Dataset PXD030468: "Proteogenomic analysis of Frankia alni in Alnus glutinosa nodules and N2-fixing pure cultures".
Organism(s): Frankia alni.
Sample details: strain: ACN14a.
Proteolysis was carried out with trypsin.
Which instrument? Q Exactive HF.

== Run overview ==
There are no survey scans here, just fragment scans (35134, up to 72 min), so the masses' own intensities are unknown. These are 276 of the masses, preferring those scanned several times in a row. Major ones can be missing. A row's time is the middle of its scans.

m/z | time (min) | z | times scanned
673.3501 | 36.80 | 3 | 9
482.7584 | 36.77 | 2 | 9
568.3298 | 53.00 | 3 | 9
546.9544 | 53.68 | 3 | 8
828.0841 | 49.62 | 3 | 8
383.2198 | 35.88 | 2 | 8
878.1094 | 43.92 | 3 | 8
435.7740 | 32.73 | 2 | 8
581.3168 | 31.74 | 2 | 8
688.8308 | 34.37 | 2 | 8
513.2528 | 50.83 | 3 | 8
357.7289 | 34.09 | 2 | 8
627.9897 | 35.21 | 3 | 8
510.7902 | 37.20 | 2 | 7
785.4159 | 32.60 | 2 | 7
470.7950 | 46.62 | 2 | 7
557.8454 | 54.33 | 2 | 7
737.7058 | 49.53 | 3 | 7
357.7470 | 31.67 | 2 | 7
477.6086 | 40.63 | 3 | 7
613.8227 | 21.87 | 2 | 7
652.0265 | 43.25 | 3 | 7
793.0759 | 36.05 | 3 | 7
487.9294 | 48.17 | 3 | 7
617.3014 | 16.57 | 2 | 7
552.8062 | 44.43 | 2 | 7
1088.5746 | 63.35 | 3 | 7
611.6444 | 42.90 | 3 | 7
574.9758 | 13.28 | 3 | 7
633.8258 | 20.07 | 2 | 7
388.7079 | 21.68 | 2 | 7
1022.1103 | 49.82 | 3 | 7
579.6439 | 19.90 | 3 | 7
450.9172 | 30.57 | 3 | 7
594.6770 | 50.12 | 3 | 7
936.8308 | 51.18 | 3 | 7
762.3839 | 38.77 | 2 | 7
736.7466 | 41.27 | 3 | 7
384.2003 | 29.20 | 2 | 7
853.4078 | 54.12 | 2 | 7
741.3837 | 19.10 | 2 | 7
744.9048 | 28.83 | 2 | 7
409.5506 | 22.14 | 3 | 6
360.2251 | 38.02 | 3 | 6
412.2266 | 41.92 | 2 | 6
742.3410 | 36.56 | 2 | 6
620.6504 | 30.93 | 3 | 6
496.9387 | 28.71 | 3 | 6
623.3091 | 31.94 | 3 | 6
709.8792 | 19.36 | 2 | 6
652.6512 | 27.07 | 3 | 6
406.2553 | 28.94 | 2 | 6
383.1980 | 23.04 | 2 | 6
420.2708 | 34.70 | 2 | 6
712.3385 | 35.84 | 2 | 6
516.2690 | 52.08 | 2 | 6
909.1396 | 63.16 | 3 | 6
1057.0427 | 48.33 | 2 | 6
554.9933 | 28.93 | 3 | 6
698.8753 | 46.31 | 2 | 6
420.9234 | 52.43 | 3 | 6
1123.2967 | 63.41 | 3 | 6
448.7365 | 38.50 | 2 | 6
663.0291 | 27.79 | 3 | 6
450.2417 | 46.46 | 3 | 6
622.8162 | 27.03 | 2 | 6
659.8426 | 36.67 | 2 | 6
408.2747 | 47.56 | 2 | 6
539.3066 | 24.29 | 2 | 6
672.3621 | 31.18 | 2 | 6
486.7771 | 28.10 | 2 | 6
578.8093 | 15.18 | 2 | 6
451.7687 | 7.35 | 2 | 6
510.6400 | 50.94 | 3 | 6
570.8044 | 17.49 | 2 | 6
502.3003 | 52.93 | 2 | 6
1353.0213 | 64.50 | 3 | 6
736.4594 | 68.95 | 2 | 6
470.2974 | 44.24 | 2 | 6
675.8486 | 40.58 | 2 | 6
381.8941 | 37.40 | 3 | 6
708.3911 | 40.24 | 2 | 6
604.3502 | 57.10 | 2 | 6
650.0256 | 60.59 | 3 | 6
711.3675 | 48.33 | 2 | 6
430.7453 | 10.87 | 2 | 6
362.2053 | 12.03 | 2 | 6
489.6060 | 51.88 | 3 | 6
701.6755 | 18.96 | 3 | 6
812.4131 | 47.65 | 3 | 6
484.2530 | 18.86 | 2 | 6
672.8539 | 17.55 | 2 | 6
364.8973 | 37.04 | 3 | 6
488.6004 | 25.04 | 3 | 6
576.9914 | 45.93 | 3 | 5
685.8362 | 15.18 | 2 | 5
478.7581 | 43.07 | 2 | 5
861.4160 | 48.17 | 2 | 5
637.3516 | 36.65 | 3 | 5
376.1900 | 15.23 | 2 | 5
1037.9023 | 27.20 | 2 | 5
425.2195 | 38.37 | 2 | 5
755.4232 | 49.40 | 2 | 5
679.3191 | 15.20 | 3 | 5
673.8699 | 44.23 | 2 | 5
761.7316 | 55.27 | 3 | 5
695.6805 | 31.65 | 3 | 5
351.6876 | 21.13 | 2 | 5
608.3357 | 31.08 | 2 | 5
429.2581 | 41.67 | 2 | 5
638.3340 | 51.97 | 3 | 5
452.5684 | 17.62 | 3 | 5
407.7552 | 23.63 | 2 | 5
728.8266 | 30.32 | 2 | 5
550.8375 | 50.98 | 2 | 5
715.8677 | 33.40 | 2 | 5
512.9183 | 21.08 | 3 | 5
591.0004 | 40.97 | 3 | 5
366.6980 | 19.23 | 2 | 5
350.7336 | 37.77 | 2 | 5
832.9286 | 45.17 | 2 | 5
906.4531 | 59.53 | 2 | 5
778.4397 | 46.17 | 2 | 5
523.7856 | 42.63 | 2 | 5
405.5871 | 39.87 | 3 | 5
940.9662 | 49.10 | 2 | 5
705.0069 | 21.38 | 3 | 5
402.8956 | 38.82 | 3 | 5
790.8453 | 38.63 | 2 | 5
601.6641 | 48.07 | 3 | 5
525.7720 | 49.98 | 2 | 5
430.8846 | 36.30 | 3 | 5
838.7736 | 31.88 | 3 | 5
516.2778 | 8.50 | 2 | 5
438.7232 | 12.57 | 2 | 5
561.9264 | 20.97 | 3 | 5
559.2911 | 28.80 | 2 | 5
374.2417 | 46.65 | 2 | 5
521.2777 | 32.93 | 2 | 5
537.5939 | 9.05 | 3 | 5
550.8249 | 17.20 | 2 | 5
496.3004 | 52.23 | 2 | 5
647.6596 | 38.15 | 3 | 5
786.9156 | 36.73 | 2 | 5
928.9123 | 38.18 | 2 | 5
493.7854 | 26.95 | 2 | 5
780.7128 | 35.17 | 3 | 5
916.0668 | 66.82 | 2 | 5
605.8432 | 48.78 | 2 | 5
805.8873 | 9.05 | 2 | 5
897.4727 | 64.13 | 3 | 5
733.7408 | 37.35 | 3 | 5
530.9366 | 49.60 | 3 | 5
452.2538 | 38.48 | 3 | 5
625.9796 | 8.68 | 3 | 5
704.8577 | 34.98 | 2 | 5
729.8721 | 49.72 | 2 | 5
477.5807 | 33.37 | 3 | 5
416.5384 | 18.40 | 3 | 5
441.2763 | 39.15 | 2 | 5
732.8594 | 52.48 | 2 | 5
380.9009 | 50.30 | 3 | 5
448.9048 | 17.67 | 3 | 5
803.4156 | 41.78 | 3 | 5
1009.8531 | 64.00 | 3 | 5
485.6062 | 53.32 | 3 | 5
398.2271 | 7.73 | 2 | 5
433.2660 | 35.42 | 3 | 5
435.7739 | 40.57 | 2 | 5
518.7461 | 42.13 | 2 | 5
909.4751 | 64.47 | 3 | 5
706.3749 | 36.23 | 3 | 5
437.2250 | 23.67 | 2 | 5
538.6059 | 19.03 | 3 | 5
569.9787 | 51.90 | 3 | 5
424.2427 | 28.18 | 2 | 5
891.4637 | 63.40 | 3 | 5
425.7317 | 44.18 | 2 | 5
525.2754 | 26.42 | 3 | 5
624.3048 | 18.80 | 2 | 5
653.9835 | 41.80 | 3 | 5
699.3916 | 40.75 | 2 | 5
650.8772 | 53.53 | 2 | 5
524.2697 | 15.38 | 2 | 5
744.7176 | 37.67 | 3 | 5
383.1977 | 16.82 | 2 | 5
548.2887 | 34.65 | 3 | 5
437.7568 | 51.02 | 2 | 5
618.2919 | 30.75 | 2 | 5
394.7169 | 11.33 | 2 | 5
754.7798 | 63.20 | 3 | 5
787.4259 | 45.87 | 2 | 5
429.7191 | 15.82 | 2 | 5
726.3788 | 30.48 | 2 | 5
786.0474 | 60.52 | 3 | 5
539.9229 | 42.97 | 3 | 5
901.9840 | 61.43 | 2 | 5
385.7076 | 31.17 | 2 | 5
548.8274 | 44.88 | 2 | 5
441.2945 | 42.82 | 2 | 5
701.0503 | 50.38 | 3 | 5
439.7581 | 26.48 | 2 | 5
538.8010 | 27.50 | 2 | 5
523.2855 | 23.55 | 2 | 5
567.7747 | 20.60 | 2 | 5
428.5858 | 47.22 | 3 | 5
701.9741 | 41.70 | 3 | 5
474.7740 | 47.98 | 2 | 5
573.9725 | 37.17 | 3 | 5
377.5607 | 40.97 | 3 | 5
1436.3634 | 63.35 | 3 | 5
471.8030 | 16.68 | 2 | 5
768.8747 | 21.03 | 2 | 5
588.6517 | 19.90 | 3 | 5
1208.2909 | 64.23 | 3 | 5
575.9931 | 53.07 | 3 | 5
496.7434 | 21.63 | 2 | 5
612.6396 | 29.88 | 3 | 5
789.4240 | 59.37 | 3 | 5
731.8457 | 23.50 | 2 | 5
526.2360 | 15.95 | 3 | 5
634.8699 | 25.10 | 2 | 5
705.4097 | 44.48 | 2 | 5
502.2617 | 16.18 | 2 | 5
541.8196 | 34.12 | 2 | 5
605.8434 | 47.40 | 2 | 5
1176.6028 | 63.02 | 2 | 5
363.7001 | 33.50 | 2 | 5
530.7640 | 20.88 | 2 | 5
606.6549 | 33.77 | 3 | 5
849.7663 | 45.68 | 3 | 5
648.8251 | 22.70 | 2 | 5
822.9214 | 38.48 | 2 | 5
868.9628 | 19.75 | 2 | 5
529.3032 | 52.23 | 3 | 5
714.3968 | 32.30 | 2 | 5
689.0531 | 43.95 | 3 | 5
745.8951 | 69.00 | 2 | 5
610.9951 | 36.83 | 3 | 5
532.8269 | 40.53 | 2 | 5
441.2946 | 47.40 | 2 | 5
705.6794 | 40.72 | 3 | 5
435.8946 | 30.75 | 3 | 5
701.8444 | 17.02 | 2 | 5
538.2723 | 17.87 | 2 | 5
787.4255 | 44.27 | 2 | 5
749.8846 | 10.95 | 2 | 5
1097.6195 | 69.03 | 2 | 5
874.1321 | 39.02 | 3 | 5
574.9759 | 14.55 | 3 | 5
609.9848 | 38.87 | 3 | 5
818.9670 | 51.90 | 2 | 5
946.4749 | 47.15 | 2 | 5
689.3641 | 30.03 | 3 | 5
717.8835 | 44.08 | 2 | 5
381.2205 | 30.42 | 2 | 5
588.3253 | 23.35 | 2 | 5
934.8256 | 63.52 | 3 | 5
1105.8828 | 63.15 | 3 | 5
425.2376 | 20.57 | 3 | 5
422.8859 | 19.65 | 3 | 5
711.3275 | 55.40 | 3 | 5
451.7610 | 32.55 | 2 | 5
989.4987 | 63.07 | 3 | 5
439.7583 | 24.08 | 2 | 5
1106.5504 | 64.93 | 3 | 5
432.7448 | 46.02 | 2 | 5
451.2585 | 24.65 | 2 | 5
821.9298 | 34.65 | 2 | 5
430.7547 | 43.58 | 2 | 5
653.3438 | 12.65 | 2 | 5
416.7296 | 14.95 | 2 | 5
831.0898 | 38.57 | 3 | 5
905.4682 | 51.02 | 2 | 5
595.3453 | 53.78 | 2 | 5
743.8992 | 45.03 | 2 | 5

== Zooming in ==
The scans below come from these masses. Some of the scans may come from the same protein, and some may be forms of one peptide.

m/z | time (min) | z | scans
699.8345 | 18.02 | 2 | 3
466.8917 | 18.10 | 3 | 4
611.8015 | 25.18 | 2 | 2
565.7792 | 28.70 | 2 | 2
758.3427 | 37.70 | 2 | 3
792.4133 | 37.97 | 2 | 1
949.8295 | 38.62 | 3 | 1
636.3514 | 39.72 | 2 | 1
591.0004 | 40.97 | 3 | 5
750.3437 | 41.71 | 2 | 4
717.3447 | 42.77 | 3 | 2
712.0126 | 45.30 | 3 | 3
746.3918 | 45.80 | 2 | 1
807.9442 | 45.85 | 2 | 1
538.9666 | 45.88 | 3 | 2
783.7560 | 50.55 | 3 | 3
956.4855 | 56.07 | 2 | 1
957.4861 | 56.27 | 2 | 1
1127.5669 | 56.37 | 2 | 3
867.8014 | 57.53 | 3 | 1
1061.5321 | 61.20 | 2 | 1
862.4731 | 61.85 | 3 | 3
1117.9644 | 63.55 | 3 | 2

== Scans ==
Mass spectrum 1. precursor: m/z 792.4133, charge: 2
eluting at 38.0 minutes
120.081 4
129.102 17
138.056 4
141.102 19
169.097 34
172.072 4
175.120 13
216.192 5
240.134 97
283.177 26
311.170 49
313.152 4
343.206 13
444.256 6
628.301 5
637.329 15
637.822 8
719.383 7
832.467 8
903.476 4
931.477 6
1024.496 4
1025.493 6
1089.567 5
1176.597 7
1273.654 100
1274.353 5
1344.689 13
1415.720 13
Marked peaks:
mz,ion
120.081,F immonium
141.102,a2
169.097,b2
175.120,y1
240.134,b3
283.177,a4
311.170,b4
313.152,PSQ internal
343.206,y3
444.256,y4
637.329,y11++
719.383,y6
832.467,y7
1089.567,y9
1176.597,y10
1273.654,y11
1344.689,y12
1415.720,y13
Sequence: PAAAPSQEIQFTPAR
Probability: 0.99
Protein: Aconitate hydratase A (acnA, Q0RP21)

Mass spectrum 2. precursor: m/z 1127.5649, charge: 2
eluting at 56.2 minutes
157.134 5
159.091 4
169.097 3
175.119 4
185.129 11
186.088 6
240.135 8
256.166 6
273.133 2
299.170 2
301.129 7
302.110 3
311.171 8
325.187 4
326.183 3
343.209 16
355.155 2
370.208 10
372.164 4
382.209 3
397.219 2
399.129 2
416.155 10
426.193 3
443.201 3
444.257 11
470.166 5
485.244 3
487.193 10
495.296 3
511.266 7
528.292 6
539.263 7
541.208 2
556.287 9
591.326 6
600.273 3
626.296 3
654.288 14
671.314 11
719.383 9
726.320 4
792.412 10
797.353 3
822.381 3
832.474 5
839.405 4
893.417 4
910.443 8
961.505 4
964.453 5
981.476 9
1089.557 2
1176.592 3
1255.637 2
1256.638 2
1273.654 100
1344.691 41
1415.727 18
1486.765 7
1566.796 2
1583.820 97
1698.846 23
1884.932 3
Relative to scan 1, the neutral mass is about 670.30 Da heavier. Recurring here: that scan's y3, y4, y6, y7, y10, y11, y12 and y13. Shifted by that mass: that scan's b2 to 839.405 (b8 here), b3 to 910.443 (b9 here), b4 to 981.476 (b10 here).
Marked peaks:
mz,ion
157.134,a2
159.091,W immonium
169.097,PA internal
175.119,y1
185.129,b2
186.088,AN internal
240.135,PAA internal
256.166,b3
273.133,NW-CO internal
299.170,LAN internal
301.129,NW internal
311.171,PAAA internal
326.183,y3-NH3
343.209,y3
370.208,b4
372.164,ANW internal
416.155,NWD internal
444.257,y4
487.193,ANWD internal
528.292,a5
539.263,b5-NH3
556.287,b5
591.326,y5
654.288,b6-NH3
671.314,b6
719.383,y6
792.412,y15++
822.381,b8-NH3
832.474,y7
839.405,b8
893.417,b9-NH3
910.443,b9
961.505,y8
964.453,b10-NH3
981.476,b10
1176.592,y10
1255.637,y11-H2O
1256.638,y11-NH3
1273.654,y11
1344.691,y12
1415.727,y13
1486.765,y14
1566.796,y15-NH3
1583.820,y15
1698.846,y16
1884.932,y17
Sequence: ALANWDPAAAPSQEIQFTPAR
Probability: 0.99
Protein: Aconitate hydratase A (acnA, Q0RP21)

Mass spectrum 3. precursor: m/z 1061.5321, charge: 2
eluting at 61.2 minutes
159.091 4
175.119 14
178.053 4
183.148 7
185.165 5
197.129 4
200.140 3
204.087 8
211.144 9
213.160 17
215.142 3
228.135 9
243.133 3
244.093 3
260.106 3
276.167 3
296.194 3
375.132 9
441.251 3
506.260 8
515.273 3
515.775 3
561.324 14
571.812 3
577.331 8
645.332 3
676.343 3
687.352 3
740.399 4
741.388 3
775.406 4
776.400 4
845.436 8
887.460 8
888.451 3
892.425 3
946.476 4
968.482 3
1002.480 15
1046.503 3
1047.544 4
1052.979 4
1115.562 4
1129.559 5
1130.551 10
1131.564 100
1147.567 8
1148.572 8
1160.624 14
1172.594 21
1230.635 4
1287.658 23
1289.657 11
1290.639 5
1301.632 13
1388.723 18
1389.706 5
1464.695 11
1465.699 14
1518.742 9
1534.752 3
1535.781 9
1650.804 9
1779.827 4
Marked peaks:
mz,ion
175.119,y1
185.165,a2
197.129,VP internal
213.160,b2
244.093,QD internal
260.106,MQ internal
375.132,MQD internal
561.324,y5
676.343,y6
775.406,y7
892.425,b8
1131.564,y10
1230.635,y11
1287.658,y12
1388.723,y13
1518.742,y14-NH3
1535.781,y14
1650.804,y15
Sequence: VIMQDFTGVPC[Carbamidomethyl]VVDLAAMR
Probability: 0.99
Protein: Aconitate hydratase A (acnA, Q0RP21)

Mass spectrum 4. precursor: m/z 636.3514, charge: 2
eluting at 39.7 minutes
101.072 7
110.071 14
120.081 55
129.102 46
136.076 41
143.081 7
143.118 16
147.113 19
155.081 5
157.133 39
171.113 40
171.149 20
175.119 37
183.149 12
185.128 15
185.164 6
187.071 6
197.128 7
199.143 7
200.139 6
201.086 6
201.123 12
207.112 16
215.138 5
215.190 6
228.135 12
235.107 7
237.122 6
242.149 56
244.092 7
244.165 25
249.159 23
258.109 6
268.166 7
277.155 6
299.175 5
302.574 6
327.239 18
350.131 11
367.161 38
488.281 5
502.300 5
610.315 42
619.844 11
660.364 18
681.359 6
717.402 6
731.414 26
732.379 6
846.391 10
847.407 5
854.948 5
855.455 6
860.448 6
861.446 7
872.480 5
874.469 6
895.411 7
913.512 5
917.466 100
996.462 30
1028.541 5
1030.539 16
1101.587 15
Marked peaks:
mz,ion
143.118,a2
171.113,b2
175.119,y1
242.149,b3
258.109,GEA internal
488.281,y4
660.364,y6
860.448,y8
917.466,y9
1101.587,y11
Sequence: VAAIGEATAEALR
Probability: 0.99
Protein: Uroporphyrin-III C-methyltransferase (hemD, Q0RS15)

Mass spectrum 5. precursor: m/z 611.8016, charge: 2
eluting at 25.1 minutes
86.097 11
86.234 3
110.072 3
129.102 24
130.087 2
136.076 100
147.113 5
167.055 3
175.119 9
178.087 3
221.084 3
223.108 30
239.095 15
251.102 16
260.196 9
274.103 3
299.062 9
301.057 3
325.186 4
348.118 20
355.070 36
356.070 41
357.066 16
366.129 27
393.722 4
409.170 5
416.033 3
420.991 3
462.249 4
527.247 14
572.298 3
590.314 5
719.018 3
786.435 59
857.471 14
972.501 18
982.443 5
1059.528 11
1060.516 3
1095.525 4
Marked peaks: none made
Sequence: unknown

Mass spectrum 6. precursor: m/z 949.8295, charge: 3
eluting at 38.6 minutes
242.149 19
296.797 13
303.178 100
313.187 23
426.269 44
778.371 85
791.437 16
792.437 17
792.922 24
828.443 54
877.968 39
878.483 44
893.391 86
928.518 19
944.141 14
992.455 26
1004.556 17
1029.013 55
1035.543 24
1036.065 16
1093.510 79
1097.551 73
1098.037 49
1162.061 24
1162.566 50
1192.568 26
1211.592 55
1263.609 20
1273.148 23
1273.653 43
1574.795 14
Marked peaks:
mz,ion
242.149,b3
303.178,y2
313.187,b4
426.269,b5
778.371,y7
791.437,b8
792.922,b16++
828.443,b17++
877.968,b18++
893.391,y8
944.141,parent-NH3+++
992.455,y9
1004.556,b10
1029.013,y20++
1035.543,b21++
1093.510,y10
1097.551,y21++
1162.061,y22++
1162.566,y22++ M+1
1192.568,y11
1211.592,y23++
1263.609,y12
1273.148,b26++
1273.653,b13
1574.795,y15
Sequence: VAAALVEHGRPGDTPIAVTVDGTTTDQR
Probability: 0.99
Protein: Uroporphyrin-III C-methyltransferase (hemD, Q0RS15)

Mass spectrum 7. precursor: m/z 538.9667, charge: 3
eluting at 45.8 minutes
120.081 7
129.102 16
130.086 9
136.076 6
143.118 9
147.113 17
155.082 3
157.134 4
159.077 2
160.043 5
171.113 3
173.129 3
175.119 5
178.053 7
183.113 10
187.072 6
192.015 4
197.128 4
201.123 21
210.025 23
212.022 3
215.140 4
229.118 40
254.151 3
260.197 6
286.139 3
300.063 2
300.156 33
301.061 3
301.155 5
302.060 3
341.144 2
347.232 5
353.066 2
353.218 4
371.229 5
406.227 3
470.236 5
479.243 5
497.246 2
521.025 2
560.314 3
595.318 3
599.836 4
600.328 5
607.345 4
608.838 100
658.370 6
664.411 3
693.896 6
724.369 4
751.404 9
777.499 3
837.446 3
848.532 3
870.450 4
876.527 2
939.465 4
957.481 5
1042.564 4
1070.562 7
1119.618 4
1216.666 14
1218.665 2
Marked peaks:
mz,ion
129.102,y1-H2O
130.086,y1-NH3
136.076,Y immonium
143.118,AV-CO internal
147.113,y1
155.082,PG internal
159.077,DA-CO internal
171.113,AV internal
187.072,DA internal
197.128,VP internal
201.123,a2
229.118,b2
254.151,VPG internal
260.197,y2
286.139,DAV internal
300.156,b3
341.144,PGAD internal
347.232,y3
497.246,PGADR internal
560.314,y10++
599.836,y11-H2O++
600.328,y11-NH3++
607.345,y5
608.838,y11++
658.370,y12++
693.896,y13++
751.404,y14++
876.527,y7
1119.618,y10
1216.666,y11
Sequence: LDAVPGADRLPYSLK
Probability: 0.99
Protein: Aconitate hydratase A (acnA, Q0RP21)

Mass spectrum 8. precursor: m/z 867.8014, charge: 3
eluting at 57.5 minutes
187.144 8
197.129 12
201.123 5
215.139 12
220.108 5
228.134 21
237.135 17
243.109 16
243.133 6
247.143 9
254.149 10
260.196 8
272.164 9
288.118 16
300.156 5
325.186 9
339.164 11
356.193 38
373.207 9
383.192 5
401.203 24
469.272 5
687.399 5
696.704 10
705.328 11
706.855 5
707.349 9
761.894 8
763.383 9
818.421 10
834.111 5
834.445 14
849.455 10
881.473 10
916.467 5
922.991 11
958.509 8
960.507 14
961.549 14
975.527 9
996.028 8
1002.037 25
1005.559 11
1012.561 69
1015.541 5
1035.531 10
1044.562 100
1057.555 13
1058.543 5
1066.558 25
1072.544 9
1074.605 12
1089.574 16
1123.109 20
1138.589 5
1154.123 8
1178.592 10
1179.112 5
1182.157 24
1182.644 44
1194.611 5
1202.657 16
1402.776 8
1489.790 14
Marked peaks:
mz,ion
187.144,a2
197.129,b2-H2O
215.139,b2
254.149,b3-H2O
272.164,b3
288.118,TGE internal
300.156,GEL internal
373.207,a4
383.192,b4-H2O
401.203,b4
687.399,y11++
881.473,y15++
922.991,y16-H2O++
960.507,y17++
996.028,y18++
1012.561,y19-CH4SO++
1044.562,y19++
Sequence: LTGELPAGTTATDM[Oxidation]VLVITEQLRR
Probability: 0.90
Protein: Aconitate hydratase A (acnA, Q0RP21)

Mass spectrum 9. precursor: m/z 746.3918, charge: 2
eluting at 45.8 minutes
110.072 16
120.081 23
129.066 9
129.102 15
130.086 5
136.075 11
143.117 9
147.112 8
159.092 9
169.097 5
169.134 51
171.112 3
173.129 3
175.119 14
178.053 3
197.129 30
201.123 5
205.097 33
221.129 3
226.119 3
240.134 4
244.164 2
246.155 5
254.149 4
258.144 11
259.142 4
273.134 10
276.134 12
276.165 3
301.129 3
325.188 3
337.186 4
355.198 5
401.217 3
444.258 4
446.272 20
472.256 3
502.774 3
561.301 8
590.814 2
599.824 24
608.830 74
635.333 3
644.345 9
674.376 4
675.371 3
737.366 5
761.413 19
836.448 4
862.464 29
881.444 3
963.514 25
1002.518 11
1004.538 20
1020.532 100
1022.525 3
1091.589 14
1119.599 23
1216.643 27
Marked peaks:
mz,ion
120.081,F immonium
129.066,GA internal
143.117,AV-CO internal
169.097,AP internal
169.134,PV-CO internal
171.112,AV internal
173.129,SL-CO internal
175.119,y1
197.129,PV internal
201.123,SL internal
205.097,b2
226.119,GAP internal
240.134,VGT-H2O internal
254.149,PVG internal
258.144,VGT internal
259.142,y2-NH3
276.134,b3
276.165,y2
325.188,GAPV internal
355.198,PVGT internal
444.258,a5
446.272,y4
472.256,b5
561.301,y5
599.824,y12-H2O++
608.830,y12++
635.333,y13-H2O++
644.345,y13++
674.376,y6
761.413,y7
862.464,y8
963.514,y9
1002.518,y10-H2O
1020.532,y10
1119.599,y11
Sequence: FGAPVGTTSLDAVTR
Probability: 0.99
Protein: ABC transporter substrate-binding protein (FRAAL2382, Q0RN61)

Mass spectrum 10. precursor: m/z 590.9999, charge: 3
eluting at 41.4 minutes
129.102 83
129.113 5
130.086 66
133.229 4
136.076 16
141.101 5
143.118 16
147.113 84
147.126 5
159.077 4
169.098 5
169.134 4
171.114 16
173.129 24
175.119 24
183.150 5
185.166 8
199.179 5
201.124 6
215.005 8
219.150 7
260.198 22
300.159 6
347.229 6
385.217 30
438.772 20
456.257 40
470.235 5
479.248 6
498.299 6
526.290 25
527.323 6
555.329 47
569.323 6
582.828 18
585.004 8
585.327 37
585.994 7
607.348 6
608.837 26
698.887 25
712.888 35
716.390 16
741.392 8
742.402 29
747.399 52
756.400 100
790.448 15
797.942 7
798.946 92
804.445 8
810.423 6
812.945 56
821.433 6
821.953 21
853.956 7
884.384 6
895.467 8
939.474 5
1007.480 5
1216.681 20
Against scan 7, this peptide measures about 156.10 Da heavier. Shared peaks include that scan's y1, y2, y3, y5, y11 and y11++. Shifted by that mass: that scan's b2 to 385.217 (b3 here), b3 to 456.257 (b4 here).
Marked peaks:
mz,ion
129.102,y1-H2O
129.113,a1
130.086,y1-NH3
136.076,Y immonium
143.118,AV-CO internal
147.113,y1
171.114,AV internal
173.129,SL-CO internal
201.124,SL internal
260.198,y2
347.229,y3
385.217,b3
438.772,y7++
456.257,b4
526.290,b10++
555.329,b5
582.828,b11++
585.004,parent-H2O+++
585.327,parent-NH3+++
607.348,y5
608.837,y11++
712.888,b13++
742.402,y14-H2O++
747.399,b14-H2O++
756.400,b14++
798.946,y15-H2O++
804.445,b15-NH3++
812.945,b15++
895.467,b9
1216.681,y11
Sequence: RLDAVPGADRLPYSLK
Probability: 0.99
Protein: Aconitate hydratase A (acnA, Q0RP21)

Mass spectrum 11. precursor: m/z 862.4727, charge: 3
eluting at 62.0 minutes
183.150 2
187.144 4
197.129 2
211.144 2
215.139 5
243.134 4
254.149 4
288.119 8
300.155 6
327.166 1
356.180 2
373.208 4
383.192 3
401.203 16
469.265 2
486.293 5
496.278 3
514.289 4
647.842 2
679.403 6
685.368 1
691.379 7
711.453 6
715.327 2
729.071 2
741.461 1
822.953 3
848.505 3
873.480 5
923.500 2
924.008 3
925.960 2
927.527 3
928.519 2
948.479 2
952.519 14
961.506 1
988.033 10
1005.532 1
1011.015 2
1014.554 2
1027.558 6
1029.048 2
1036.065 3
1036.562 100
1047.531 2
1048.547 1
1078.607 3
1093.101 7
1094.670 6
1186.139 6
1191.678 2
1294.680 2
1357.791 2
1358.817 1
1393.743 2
Compared with scan 8, this peptide measures about 15.99 Da lighter. Shared peaks include that scan's b2 and b4. Moved by the same mass, divided by the ion's charge: that scan's y11++ to 679.403, y15++ to 873.480, y17++ to 952.519, y18++ to 988.033, y19++ to 1036.562.
Marked peaks:
mz,ion
183.150,LP-CO internal
187.144,a2
197.129,b2-H2O
211.144,LP internal
215.139,b2
243.134,EL internal
254.149,b3-H2O
288.119,TGE internal
300.155,GEL internal
327.166,PAGT internal
373.208,a4
383.192,b4-H2O
401.203,b4
486.293,a5
496.278,b5-H2O
514.289,b5
679.403,y11++
822.953,y14++
873.480,y15++
924.008,y16++
952.519,y17++
988.033,y18++
1027.558,y19-H2O++
1036.562,y19++
1093.101,y20++
1186.139,y22++
1357.791,y11
Sequence: LTGELPAGTTATDMVLVITEQLRR
Probability: 0.90
Protein: Aconitate hydratase A (acnA, Q0RP21)

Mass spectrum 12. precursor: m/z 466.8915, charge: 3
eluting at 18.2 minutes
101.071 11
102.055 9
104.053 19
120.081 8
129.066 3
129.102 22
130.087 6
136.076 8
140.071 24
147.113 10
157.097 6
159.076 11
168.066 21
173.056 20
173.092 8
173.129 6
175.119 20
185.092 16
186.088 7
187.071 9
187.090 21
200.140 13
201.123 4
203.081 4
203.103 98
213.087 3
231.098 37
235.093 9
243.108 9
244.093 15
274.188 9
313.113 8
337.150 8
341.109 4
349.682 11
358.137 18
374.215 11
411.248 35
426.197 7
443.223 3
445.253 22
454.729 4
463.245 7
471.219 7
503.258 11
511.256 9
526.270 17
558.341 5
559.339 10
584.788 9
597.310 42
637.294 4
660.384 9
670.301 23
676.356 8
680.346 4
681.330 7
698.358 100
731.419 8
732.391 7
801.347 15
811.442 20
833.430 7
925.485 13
Marked peaks:
mz,ion
101.071,GA-CO internal
102.055,E immonium
129.066,GA internal
159.076,AD-CO internal
173.056,DG internal
173.092,TA internal
175.119,y1
186.088,AN internal
187.071,AD internal
203.103,a2
213.087,b2-H2O
231.098,b2
243.108,GAN internal
244.093,DGA internal
274.188,y2
349.682,y6++
358.137,DGAN internal
411.248,y3
454.729,y8-NH3++
463.245,y8++
526.270,y4
584.788,y11++
597.310,y5
680.346,y6-H2O
681.330,y6-NH3
698.358,y6
811.442,y7
925.485,y8
Sequence: TEDGANITADHVR
Probability: 0.99
Protein: Aconitate hydratase A (acnA, Q0RP21)

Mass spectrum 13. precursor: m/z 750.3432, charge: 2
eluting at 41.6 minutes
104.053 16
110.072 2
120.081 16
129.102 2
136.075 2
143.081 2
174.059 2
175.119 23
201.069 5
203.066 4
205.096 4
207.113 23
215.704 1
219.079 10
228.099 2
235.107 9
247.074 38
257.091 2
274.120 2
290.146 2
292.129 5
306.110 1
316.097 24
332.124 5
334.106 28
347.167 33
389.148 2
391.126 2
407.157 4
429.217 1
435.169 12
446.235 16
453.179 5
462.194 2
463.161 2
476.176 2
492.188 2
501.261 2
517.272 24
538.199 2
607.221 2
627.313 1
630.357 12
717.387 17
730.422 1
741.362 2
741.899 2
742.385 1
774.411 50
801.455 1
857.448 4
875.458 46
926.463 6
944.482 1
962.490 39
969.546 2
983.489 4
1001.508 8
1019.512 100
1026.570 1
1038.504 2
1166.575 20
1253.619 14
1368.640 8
Marked peaks:
mz,ion
104.053,M immonium
120.081,F immonium
175.119,y1
203.066,DS internal
205.096,FG internal
207.113,SF-CO internal
219.079,a2
235.107,SF internal
247.074,b2
274.120,SFG-H2O internal
290.146,y2
292.129,SFG internal
306.110,a3
316.097,b3-H2O
334.106,b3
347.167,y3
407.157,DSFG internal
446.235,y4
463.161,b4-H2O
517.272,y5
538.199,b5
607.221,b6-H2O
627.313,y13++
630.357,y6
717.387,y7
774.411,y8
857.448,y9-H2O
875.458,y9
944.482,y10-H2O
962.490,y10
1001.508,y11-H2O
1019.512,y11
1166.575,y12
1253.619,y13
1368.640,y14
Sequence: MDSFGSTGSLAVGDR
Probability: 0.99
Protein: Aconitate hydratase A (acnA, Q0RP21)

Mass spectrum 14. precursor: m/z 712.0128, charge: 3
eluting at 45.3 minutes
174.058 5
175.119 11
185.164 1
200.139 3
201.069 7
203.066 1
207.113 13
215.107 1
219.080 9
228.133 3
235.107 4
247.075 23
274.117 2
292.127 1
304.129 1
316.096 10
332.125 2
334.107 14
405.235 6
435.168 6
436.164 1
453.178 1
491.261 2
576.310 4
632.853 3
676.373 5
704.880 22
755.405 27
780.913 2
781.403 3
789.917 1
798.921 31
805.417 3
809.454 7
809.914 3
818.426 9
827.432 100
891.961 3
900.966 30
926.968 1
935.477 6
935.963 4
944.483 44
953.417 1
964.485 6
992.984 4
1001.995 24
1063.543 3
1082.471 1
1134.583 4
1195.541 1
Compared with scan 13, this peptide measures about 634.34 Da heavier. Recurring here: scan 13's b2, b3 and y1. Moved by the same mass, divided by the ion's charge: scan 13's y13++ to 944.483 (y18++ here).
Marked peaks:
mz,ion
175.119,y1
203.066,DS internal
207.113,SF-CO internal
219.080,a2
228.133,AVG internal
235.107,SF internal
247.075,b2
274.117,SFG-H2O internal
292.127,SFG internal
316.096,b3-H2O
334.107,b3
405.235,y6++
491.261,y8++
576.310,y10++
632.853,y11++
676.373,y12++
704.880,y13++
755.405,y14++
789.917,y15-H2O++
798.921,y15++
818.426,y16-H2O++
827.432,y16++
891.961,y17-H2O++
900.966,y17++
935.477,y18-H2O++
935.963,y18-NH3++
944.483,y18++
964.485,y8-NH3
992.984,y19-H2O++
1001.995,y19++
1134.583,y10-NH3
Sequence: MDSFGSTGSLAVGDRTYTIR
Probability: 0.99
Protein: Aconitate hydratase A (acnA, Q0RP21)

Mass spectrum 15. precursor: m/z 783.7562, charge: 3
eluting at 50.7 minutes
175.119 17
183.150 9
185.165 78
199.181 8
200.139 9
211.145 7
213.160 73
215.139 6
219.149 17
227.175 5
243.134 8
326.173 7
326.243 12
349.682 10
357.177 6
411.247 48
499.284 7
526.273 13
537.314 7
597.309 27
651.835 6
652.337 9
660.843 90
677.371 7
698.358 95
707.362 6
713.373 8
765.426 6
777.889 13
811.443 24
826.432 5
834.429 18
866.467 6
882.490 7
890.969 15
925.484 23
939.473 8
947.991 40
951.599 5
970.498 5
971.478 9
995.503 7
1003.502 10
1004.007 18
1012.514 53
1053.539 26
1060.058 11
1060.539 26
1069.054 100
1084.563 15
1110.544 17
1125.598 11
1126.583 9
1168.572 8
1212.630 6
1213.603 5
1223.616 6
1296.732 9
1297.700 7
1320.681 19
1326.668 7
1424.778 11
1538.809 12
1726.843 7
Compared with scan 12, the neutral mass is about 950.59 Da heavier. The peaks in common include that scan's y1, y3, y4, y5, y6, y6++, y7 and y8.
Marked peaks:
mz,ion
175.119,y1
185.165,a2
199.181,LL-CO internal
213.160,b2
215.139,IT internal
227.175,LL internal
243.134,LE internal
326.243,b3
349.682,y6++
357.177,LEN internal
411.247,y3
526.273,y4
597.309,y5
677.371,b12++
698.358,y6
777.889,y14++
811.443,y7
834.429,y15++
890.969,y16++
925.484,y8
939.473,y17-NH3++
947.991,y17++
951.599,b8
1003.502,y18-H2O++
1004.007,y18-NH3++
1012.514,y18++
1053.539,y10
1060.058,y19-H2O++
1060.539,y19-NH3++
1069.054,y19++
1125.598,y20++
1168.572,y11
1424.778,b13
1538.809,b14
Sequence: VLLENLLRTEDGANITADHVR
Probability: 0.99
Protein: Aconitate hydratase A (acnA, Q0RP21)

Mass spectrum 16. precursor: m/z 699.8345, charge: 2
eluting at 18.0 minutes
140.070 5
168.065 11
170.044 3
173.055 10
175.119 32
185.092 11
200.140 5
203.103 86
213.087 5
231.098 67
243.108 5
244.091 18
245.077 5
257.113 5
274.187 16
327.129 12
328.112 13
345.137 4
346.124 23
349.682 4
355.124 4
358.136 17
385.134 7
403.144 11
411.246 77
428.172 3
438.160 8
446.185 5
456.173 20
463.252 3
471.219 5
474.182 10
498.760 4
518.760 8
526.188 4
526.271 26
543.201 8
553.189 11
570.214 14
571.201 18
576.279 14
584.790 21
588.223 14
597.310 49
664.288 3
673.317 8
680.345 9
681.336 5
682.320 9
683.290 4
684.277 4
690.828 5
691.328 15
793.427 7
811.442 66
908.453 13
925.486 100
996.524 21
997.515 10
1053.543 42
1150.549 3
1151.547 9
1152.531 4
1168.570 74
The same neutral mass as scan 12, at another charge and at about the same time. Recurring here: scan 12's y2, y3, y4, y5, y6++, y7, y8 and y11++.
Marked peaks:
mz,ion
173.055,DG internal
175.119,y1
203.103,a2
213.087,b2-H2O
231.098,b2
243.108,GAN internal
244.091,DGA internal
245.077,ED internal
274.187,y2
328.112,b3-H2O
346.124,b3
349.682,y6++
358.136,DGAN internal
385.134,b4-H2O
403.144,b4
411.246,y3
446.185,a5
456.173,b5-H2O
474.182,b5
498.760,y9++
518.760,y10-NH3++
526.271,y4
570.214,b6-H2O
571.201,b6-NH3
576.279,y11-NH3++
584.790,y11++
588.223,b6
597.310,y5
680.345,y6-H2O
681.336,y6-NH3
684.277,b7-NH3
690.828,parent-H2O++
691.328,parent-NH3++
793.427,y7-H2O
811.442,y7
908.453,y8-NH3
925.486,y8
996.524,y9
1053.543,y10
1150.549,y11-H2O
1151.547,y11-NH3
1168.570,y11
Sequence: TEDGANITADHVR
Probability: 0.99
Protein: Aconitate hydratase A (acnA, Q0RP21)

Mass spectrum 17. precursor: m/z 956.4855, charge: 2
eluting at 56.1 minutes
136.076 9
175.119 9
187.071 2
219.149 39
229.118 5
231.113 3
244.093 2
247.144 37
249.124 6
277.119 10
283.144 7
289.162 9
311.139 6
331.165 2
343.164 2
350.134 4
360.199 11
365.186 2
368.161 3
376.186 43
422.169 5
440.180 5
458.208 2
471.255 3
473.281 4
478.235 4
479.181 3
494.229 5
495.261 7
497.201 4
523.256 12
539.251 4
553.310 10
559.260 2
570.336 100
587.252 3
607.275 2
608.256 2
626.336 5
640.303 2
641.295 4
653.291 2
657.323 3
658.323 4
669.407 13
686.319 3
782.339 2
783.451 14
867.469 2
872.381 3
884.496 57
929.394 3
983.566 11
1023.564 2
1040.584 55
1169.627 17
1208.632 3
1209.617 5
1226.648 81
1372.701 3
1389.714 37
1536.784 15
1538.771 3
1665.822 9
Marked peaks:
mz,ion
136.076,Y immonium
175.119,y1
187.071,GE internal
219.149,a2
229.118,VE internal
244.093,GEG internal
247.144,b2
249.124,EF-CO internal
277.119,EF internal
283.144,FY-CO internal
289.162,y2
311.139,FY internal
343.164,GEGV internal
350.134,YGE internal
360.199,y3
368.161,FYG internal
376.186,b3
422.169,EFY-H2O internal
440.180,EFY internal
473.281,y4
495.261,a4
497.201,EFYG internal
523.256,b4
539.251,VEFY internal
553.310,y5-NH3
570.336,y5
658.323,a5
669.407,y6
686.319,b5
783.451,y7
867.469,y8-NH3
872.381,b7
884.496,y8
983.566,y9
1023.564,y10-NH3
1040.584,y10
1169.627,y11
1208.632,y12-H2O
1209.617,y12-NH3
1226.648,y12
1389.714,y13
1536.784,y14
1665.822,y15
Sequence: FVEFYGEGVTNVPLANR
Probability: 0.99
Protein: Aconitate hydratase A (acnA, Q0RP21)

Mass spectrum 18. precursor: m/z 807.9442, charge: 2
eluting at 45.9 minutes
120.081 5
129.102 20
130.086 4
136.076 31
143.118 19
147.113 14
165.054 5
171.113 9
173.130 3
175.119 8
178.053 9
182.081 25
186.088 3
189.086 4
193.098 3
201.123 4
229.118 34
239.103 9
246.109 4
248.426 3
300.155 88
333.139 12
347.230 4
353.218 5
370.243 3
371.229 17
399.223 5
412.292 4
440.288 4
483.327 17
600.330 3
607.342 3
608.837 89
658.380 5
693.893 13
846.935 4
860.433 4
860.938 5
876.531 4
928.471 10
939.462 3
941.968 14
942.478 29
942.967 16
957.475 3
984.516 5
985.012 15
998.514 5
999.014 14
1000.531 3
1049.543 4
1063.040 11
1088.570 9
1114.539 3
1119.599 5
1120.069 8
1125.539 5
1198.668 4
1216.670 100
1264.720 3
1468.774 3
Same neutral mass as scan 7, at another charge and at about the same time. Shared peaks include that scan's y1, y3, y5, y7, y11, y11++, y12++ and y13++.
Marked peaks:
mz,ion
129.102,y1-H2O
130.086,y1-NH3
136.076,Y immonium
143.118,AV-CO internal
147.113,y1
171.113,AV internal
201.123,a2
229.118,b2
300.155,b3
347.230,y3
371.229,a4
399.223,b4
600.330,y11-NH3++
607.342,y5
608.837,y11++
658.380,y12++
693.893,y13++
876.531,y7
1088.570,b11-NH3
1198.668,y11-H2O
1216.670,y11
1468.774,b14
Sequence: LDAVPGADRLPYSLK
Probability: 0.99
Protein: Aconitate hydratase A (acnA, Q0RP21)

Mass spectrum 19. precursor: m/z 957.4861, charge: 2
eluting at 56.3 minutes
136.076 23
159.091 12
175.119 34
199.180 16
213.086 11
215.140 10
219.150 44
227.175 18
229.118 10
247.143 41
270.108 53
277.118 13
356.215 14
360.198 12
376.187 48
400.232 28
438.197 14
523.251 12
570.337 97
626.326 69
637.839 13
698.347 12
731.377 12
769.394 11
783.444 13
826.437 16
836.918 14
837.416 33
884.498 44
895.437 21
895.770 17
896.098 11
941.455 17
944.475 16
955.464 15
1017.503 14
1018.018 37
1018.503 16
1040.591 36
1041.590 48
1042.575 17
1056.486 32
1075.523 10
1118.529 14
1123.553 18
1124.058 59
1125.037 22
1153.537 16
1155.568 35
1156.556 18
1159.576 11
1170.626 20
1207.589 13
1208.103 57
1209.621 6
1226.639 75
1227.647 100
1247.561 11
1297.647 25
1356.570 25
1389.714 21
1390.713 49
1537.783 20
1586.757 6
Marked peaks:
mz,ion
136.076,Y immonium
175.119,y1
219.150,a2
247.143,b2
360.198,y3
376.187,b3
523.251,b4
570.337,y5
783.444,y7
884.498,y8
1040.591,y10
1041.590,y10 M+1
1209.621,y12-NH3
1226.639,y12
1227.647,y12 M+1
1389.714,y13
1390.713,y13 M+1
Sequence: FVEFYGEGVTNVPLANR picked at isotope +2
Probability: 0.99
Protein: Aconitate hydratase A (acnA, Q0RP21)

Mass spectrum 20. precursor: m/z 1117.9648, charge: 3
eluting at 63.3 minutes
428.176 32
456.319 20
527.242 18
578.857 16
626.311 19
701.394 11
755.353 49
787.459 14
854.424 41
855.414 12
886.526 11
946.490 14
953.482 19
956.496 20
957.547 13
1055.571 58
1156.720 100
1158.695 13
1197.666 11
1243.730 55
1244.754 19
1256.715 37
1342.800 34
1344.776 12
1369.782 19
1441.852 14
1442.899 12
Marked peaks: none made
Sequence: not identified

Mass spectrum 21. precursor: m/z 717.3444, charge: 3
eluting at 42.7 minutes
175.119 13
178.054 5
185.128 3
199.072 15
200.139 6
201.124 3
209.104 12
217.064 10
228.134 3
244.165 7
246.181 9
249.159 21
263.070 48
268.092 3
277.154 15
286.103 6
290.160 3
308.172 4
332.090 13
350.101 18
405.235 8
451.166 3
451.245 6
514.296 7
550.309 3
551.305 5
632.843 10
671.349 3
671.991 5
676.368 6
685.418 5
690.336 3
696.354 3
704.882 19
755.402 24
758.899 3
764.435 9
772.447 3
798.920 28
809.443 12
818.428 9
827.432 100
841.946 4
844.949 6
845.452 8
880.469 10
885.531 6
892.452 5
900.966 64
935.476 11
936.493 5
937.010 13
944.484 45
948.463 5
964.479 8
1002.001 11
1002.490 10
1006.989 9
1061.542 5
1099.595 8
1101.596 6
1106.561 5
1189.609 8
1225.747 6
Against scan 14, the neutral mass is about 15.99 Da heavier. Recurring here: scan 14's y12++, y13++, y14++, y15++, y16++, y17++, y18++ and y19++. Shifted by that mass: that scan's b2 to 263.070, b3 to 350.101.
Marked peaks:
mz,ion
175.119,y1
185.128,LA internal
199.072,b2-CH4SO
201.124,SL internal
228.134,AVG internal
263.070,b2
286.103,b3-CH4SO
332.090,b3-H2O
350.101,b3
405.235,y6++
676.368,y12++
704.882,y13++
755.402,y14++
798.920,y15++
818.428,y16-H2O++
827.432,y16++
892.452,y17-NH3++
900.966,y17++
935.476,y18-H2O++
944.484,y18++
964.479,y8-NH3
1002.001,y19++
Sequence: M[Oxidation]DSFGSTGSLAVGDRTYTIR
Probability: 0.99
Protein: Aconitate hydratase A (acnA, Q0RP21)

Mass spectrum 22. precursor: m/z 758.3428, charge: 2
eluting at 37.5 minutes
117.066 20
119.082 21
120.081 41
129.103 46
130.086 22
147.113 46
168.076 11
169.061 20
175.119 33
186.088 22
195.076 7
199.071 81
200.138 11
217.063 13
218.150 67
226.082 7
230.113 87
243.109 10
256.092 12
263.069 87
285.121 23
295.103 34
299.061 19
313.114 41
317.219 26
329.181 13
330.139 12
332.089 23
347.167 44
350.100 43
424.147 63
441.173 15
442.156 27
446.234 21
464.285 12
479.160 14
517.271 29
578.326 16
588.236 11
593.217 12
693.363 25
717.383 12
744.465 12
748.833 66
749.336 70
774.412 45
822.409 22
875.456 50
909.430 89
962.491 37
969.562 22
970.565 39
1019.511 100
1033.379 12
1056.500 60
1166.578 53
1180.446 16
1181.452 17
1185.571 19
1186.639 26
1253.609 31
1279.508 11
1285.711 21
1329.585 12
Against scan 13, the neutral mass is about 16.00 Da heavier. Recurring here: scan 13's y5, y7, y8, y9, y10, y11, y12 and y13. Shifted by that mass: that scan's b2 to 263.069, b3 to 350.100.
Marked peaks:
mz,ion
120.081,F immonium
175.119,y1
199.071,b2-CH4SO
263.069,b2
329.181,GSLA internal
330.139,y3-NH3
332.089,b3-H2O
347.167,y3
350.100,b3
446.234,y4
479.160,b4-H2O
517.271,y5
717.383,y7
749.336,parent-H2O++
774.412,y8
875.456,y9
962.491,y10
1019.511,y11
1166.578,y12
1253.609,y13
Sequence: M[Oxidation]DSFGSTGSLAVGDR
Probability: 0.99
Protein: Aconitate hydratase A (acnA, Q0RP21)

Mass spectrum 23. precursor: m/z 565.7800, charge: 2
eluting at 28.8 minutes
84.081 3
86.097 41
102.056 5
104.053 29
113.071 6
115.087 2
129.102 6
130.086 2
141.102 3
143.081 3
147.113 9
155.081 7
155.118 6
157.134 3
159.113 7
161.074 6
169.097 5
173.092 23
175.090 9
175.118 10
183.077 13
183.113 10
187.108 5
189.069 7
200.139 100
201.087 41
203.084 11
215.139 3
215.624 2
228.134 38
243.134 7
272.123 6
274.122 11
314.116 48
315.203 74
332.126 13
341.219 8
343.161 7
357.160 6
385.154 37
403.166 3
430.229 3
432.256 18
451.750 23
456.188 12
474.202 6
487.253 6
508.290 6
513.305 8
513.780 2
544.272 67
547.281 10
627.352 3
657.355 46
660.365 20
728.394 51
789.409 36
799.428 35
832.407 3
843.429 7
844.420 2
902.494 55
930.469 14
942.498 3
Marked peaks:
mz,ion
84.081,K-NH3 immonium
86.097,L/I immonium
102.056,a1
104.053,M immonium
115.087,AA-CO internal
129.102,y1-H2O
130.086,y1-NH3
141.102,PA-CO internal
143.081,AA internal
147.113,y1
169.097,PA internal
173.092,a2
175.090,AM-CO internal
183.077,b2-H2O
200.139,y2-H2O
201.087,b2
203.084,AM internal
228.134,LGG internal
274.122,AMA internal
314.116,b3-H2O
315.203,y3
332.126,b3
343.161,LGGD internal
385.154,b4-H2O
403.166,b4
430.229,y4
456.188,b5-H2O
474.202,b5
487.253,y5
544.272,y6
657.355,y7
728.394,y8
799.428,y9
930.469,y10
Sequence: EAMAALGGDPAK
Probability: 0.99
Protein: Aconitate hydratase A (acnA, Q0RP21)

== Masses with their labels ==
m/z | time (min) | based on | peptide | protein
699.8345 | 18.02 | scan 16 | TEDGANITADHVR | acnA
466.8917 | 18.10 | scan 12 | TEDGANITADHVR | acnA
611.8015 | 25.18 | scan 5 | unassigned | -
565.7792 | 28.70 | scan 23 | EAMAALGGDPAK | acnA
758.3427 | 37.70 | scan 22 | M[Oxidation]DSFGSTGSLAVGDR | acnA
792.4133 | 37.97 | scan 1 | PAAAPSQEIQFTPAR | acnA
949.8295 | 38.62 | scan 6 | VAAALVEHGRPGDTPIAVTVDGTTTDQR | hemD
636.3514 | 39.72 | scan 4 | VAAIGEATAEALR | hemD
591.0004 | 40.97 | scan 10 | RLDAVPGADRLPYSLK | acnA
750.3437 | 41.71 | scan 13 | MDSFGSTGSLAVGDR | acnA
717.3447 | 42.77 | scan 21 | M[Oxidation]DSFGSTGSLAVGDRTYTIR | acnA
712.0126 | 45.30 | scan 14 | MDSFGSTGSLAVGDRTYTIR | acnA
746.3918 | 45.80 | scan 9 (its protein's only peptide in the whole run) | FGAPVGTTSLDAVTR | ABC transporter substrate-binding protein (Q0RN61) (rests on one peptide)
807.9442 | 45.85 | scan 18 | LDAVPGADRLPYSLK | acnA
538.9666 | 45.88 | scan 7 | LDAVPGADRLPYSLK | acnA
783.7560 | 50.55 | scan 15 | VLLENLLRTEDGANITADHVR | acnA
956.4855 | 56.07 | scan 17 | FVEFYGEGVTNVPLANR | acnA
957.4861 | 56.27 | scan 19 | FVEFYGEGVTNVPLANR picked at isotope +2 | acnA
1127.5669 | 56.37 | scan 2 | ALANWDPAAAPSQEIQFTPAR | acnA
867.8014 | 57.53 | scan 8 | LTGELPAGTTATDM[Oxidation]VLVITEQLRR | acnA
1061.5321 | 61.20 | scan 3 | VIMQDFTGVPC[Carbamidomethyl]VVDLAAMR | acnA
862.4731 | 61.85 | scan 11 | LTGELPAGTTATDMVLVITEQLRR | acnA
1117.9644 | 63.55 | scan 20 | unassigned | -

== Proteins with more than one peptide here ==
- Scans 1, 2, 3, 7, 8, 10, 11, 12, 13, 14, 15, 16, 17, 18, 19, 21, 22 and 23: 12 peptides of Aconitate hydratase A (acnA, Q0RP21). These scans cover residues 1-109, 247-270 and 277-293 of its 927 residues.
- Scans 4 and 6: 2 peptides of Uroporphyrin-III C-methyltransferase (hemD, Q0RS15). These scans cover residues 251-278 and 417-429 of its 606 residues.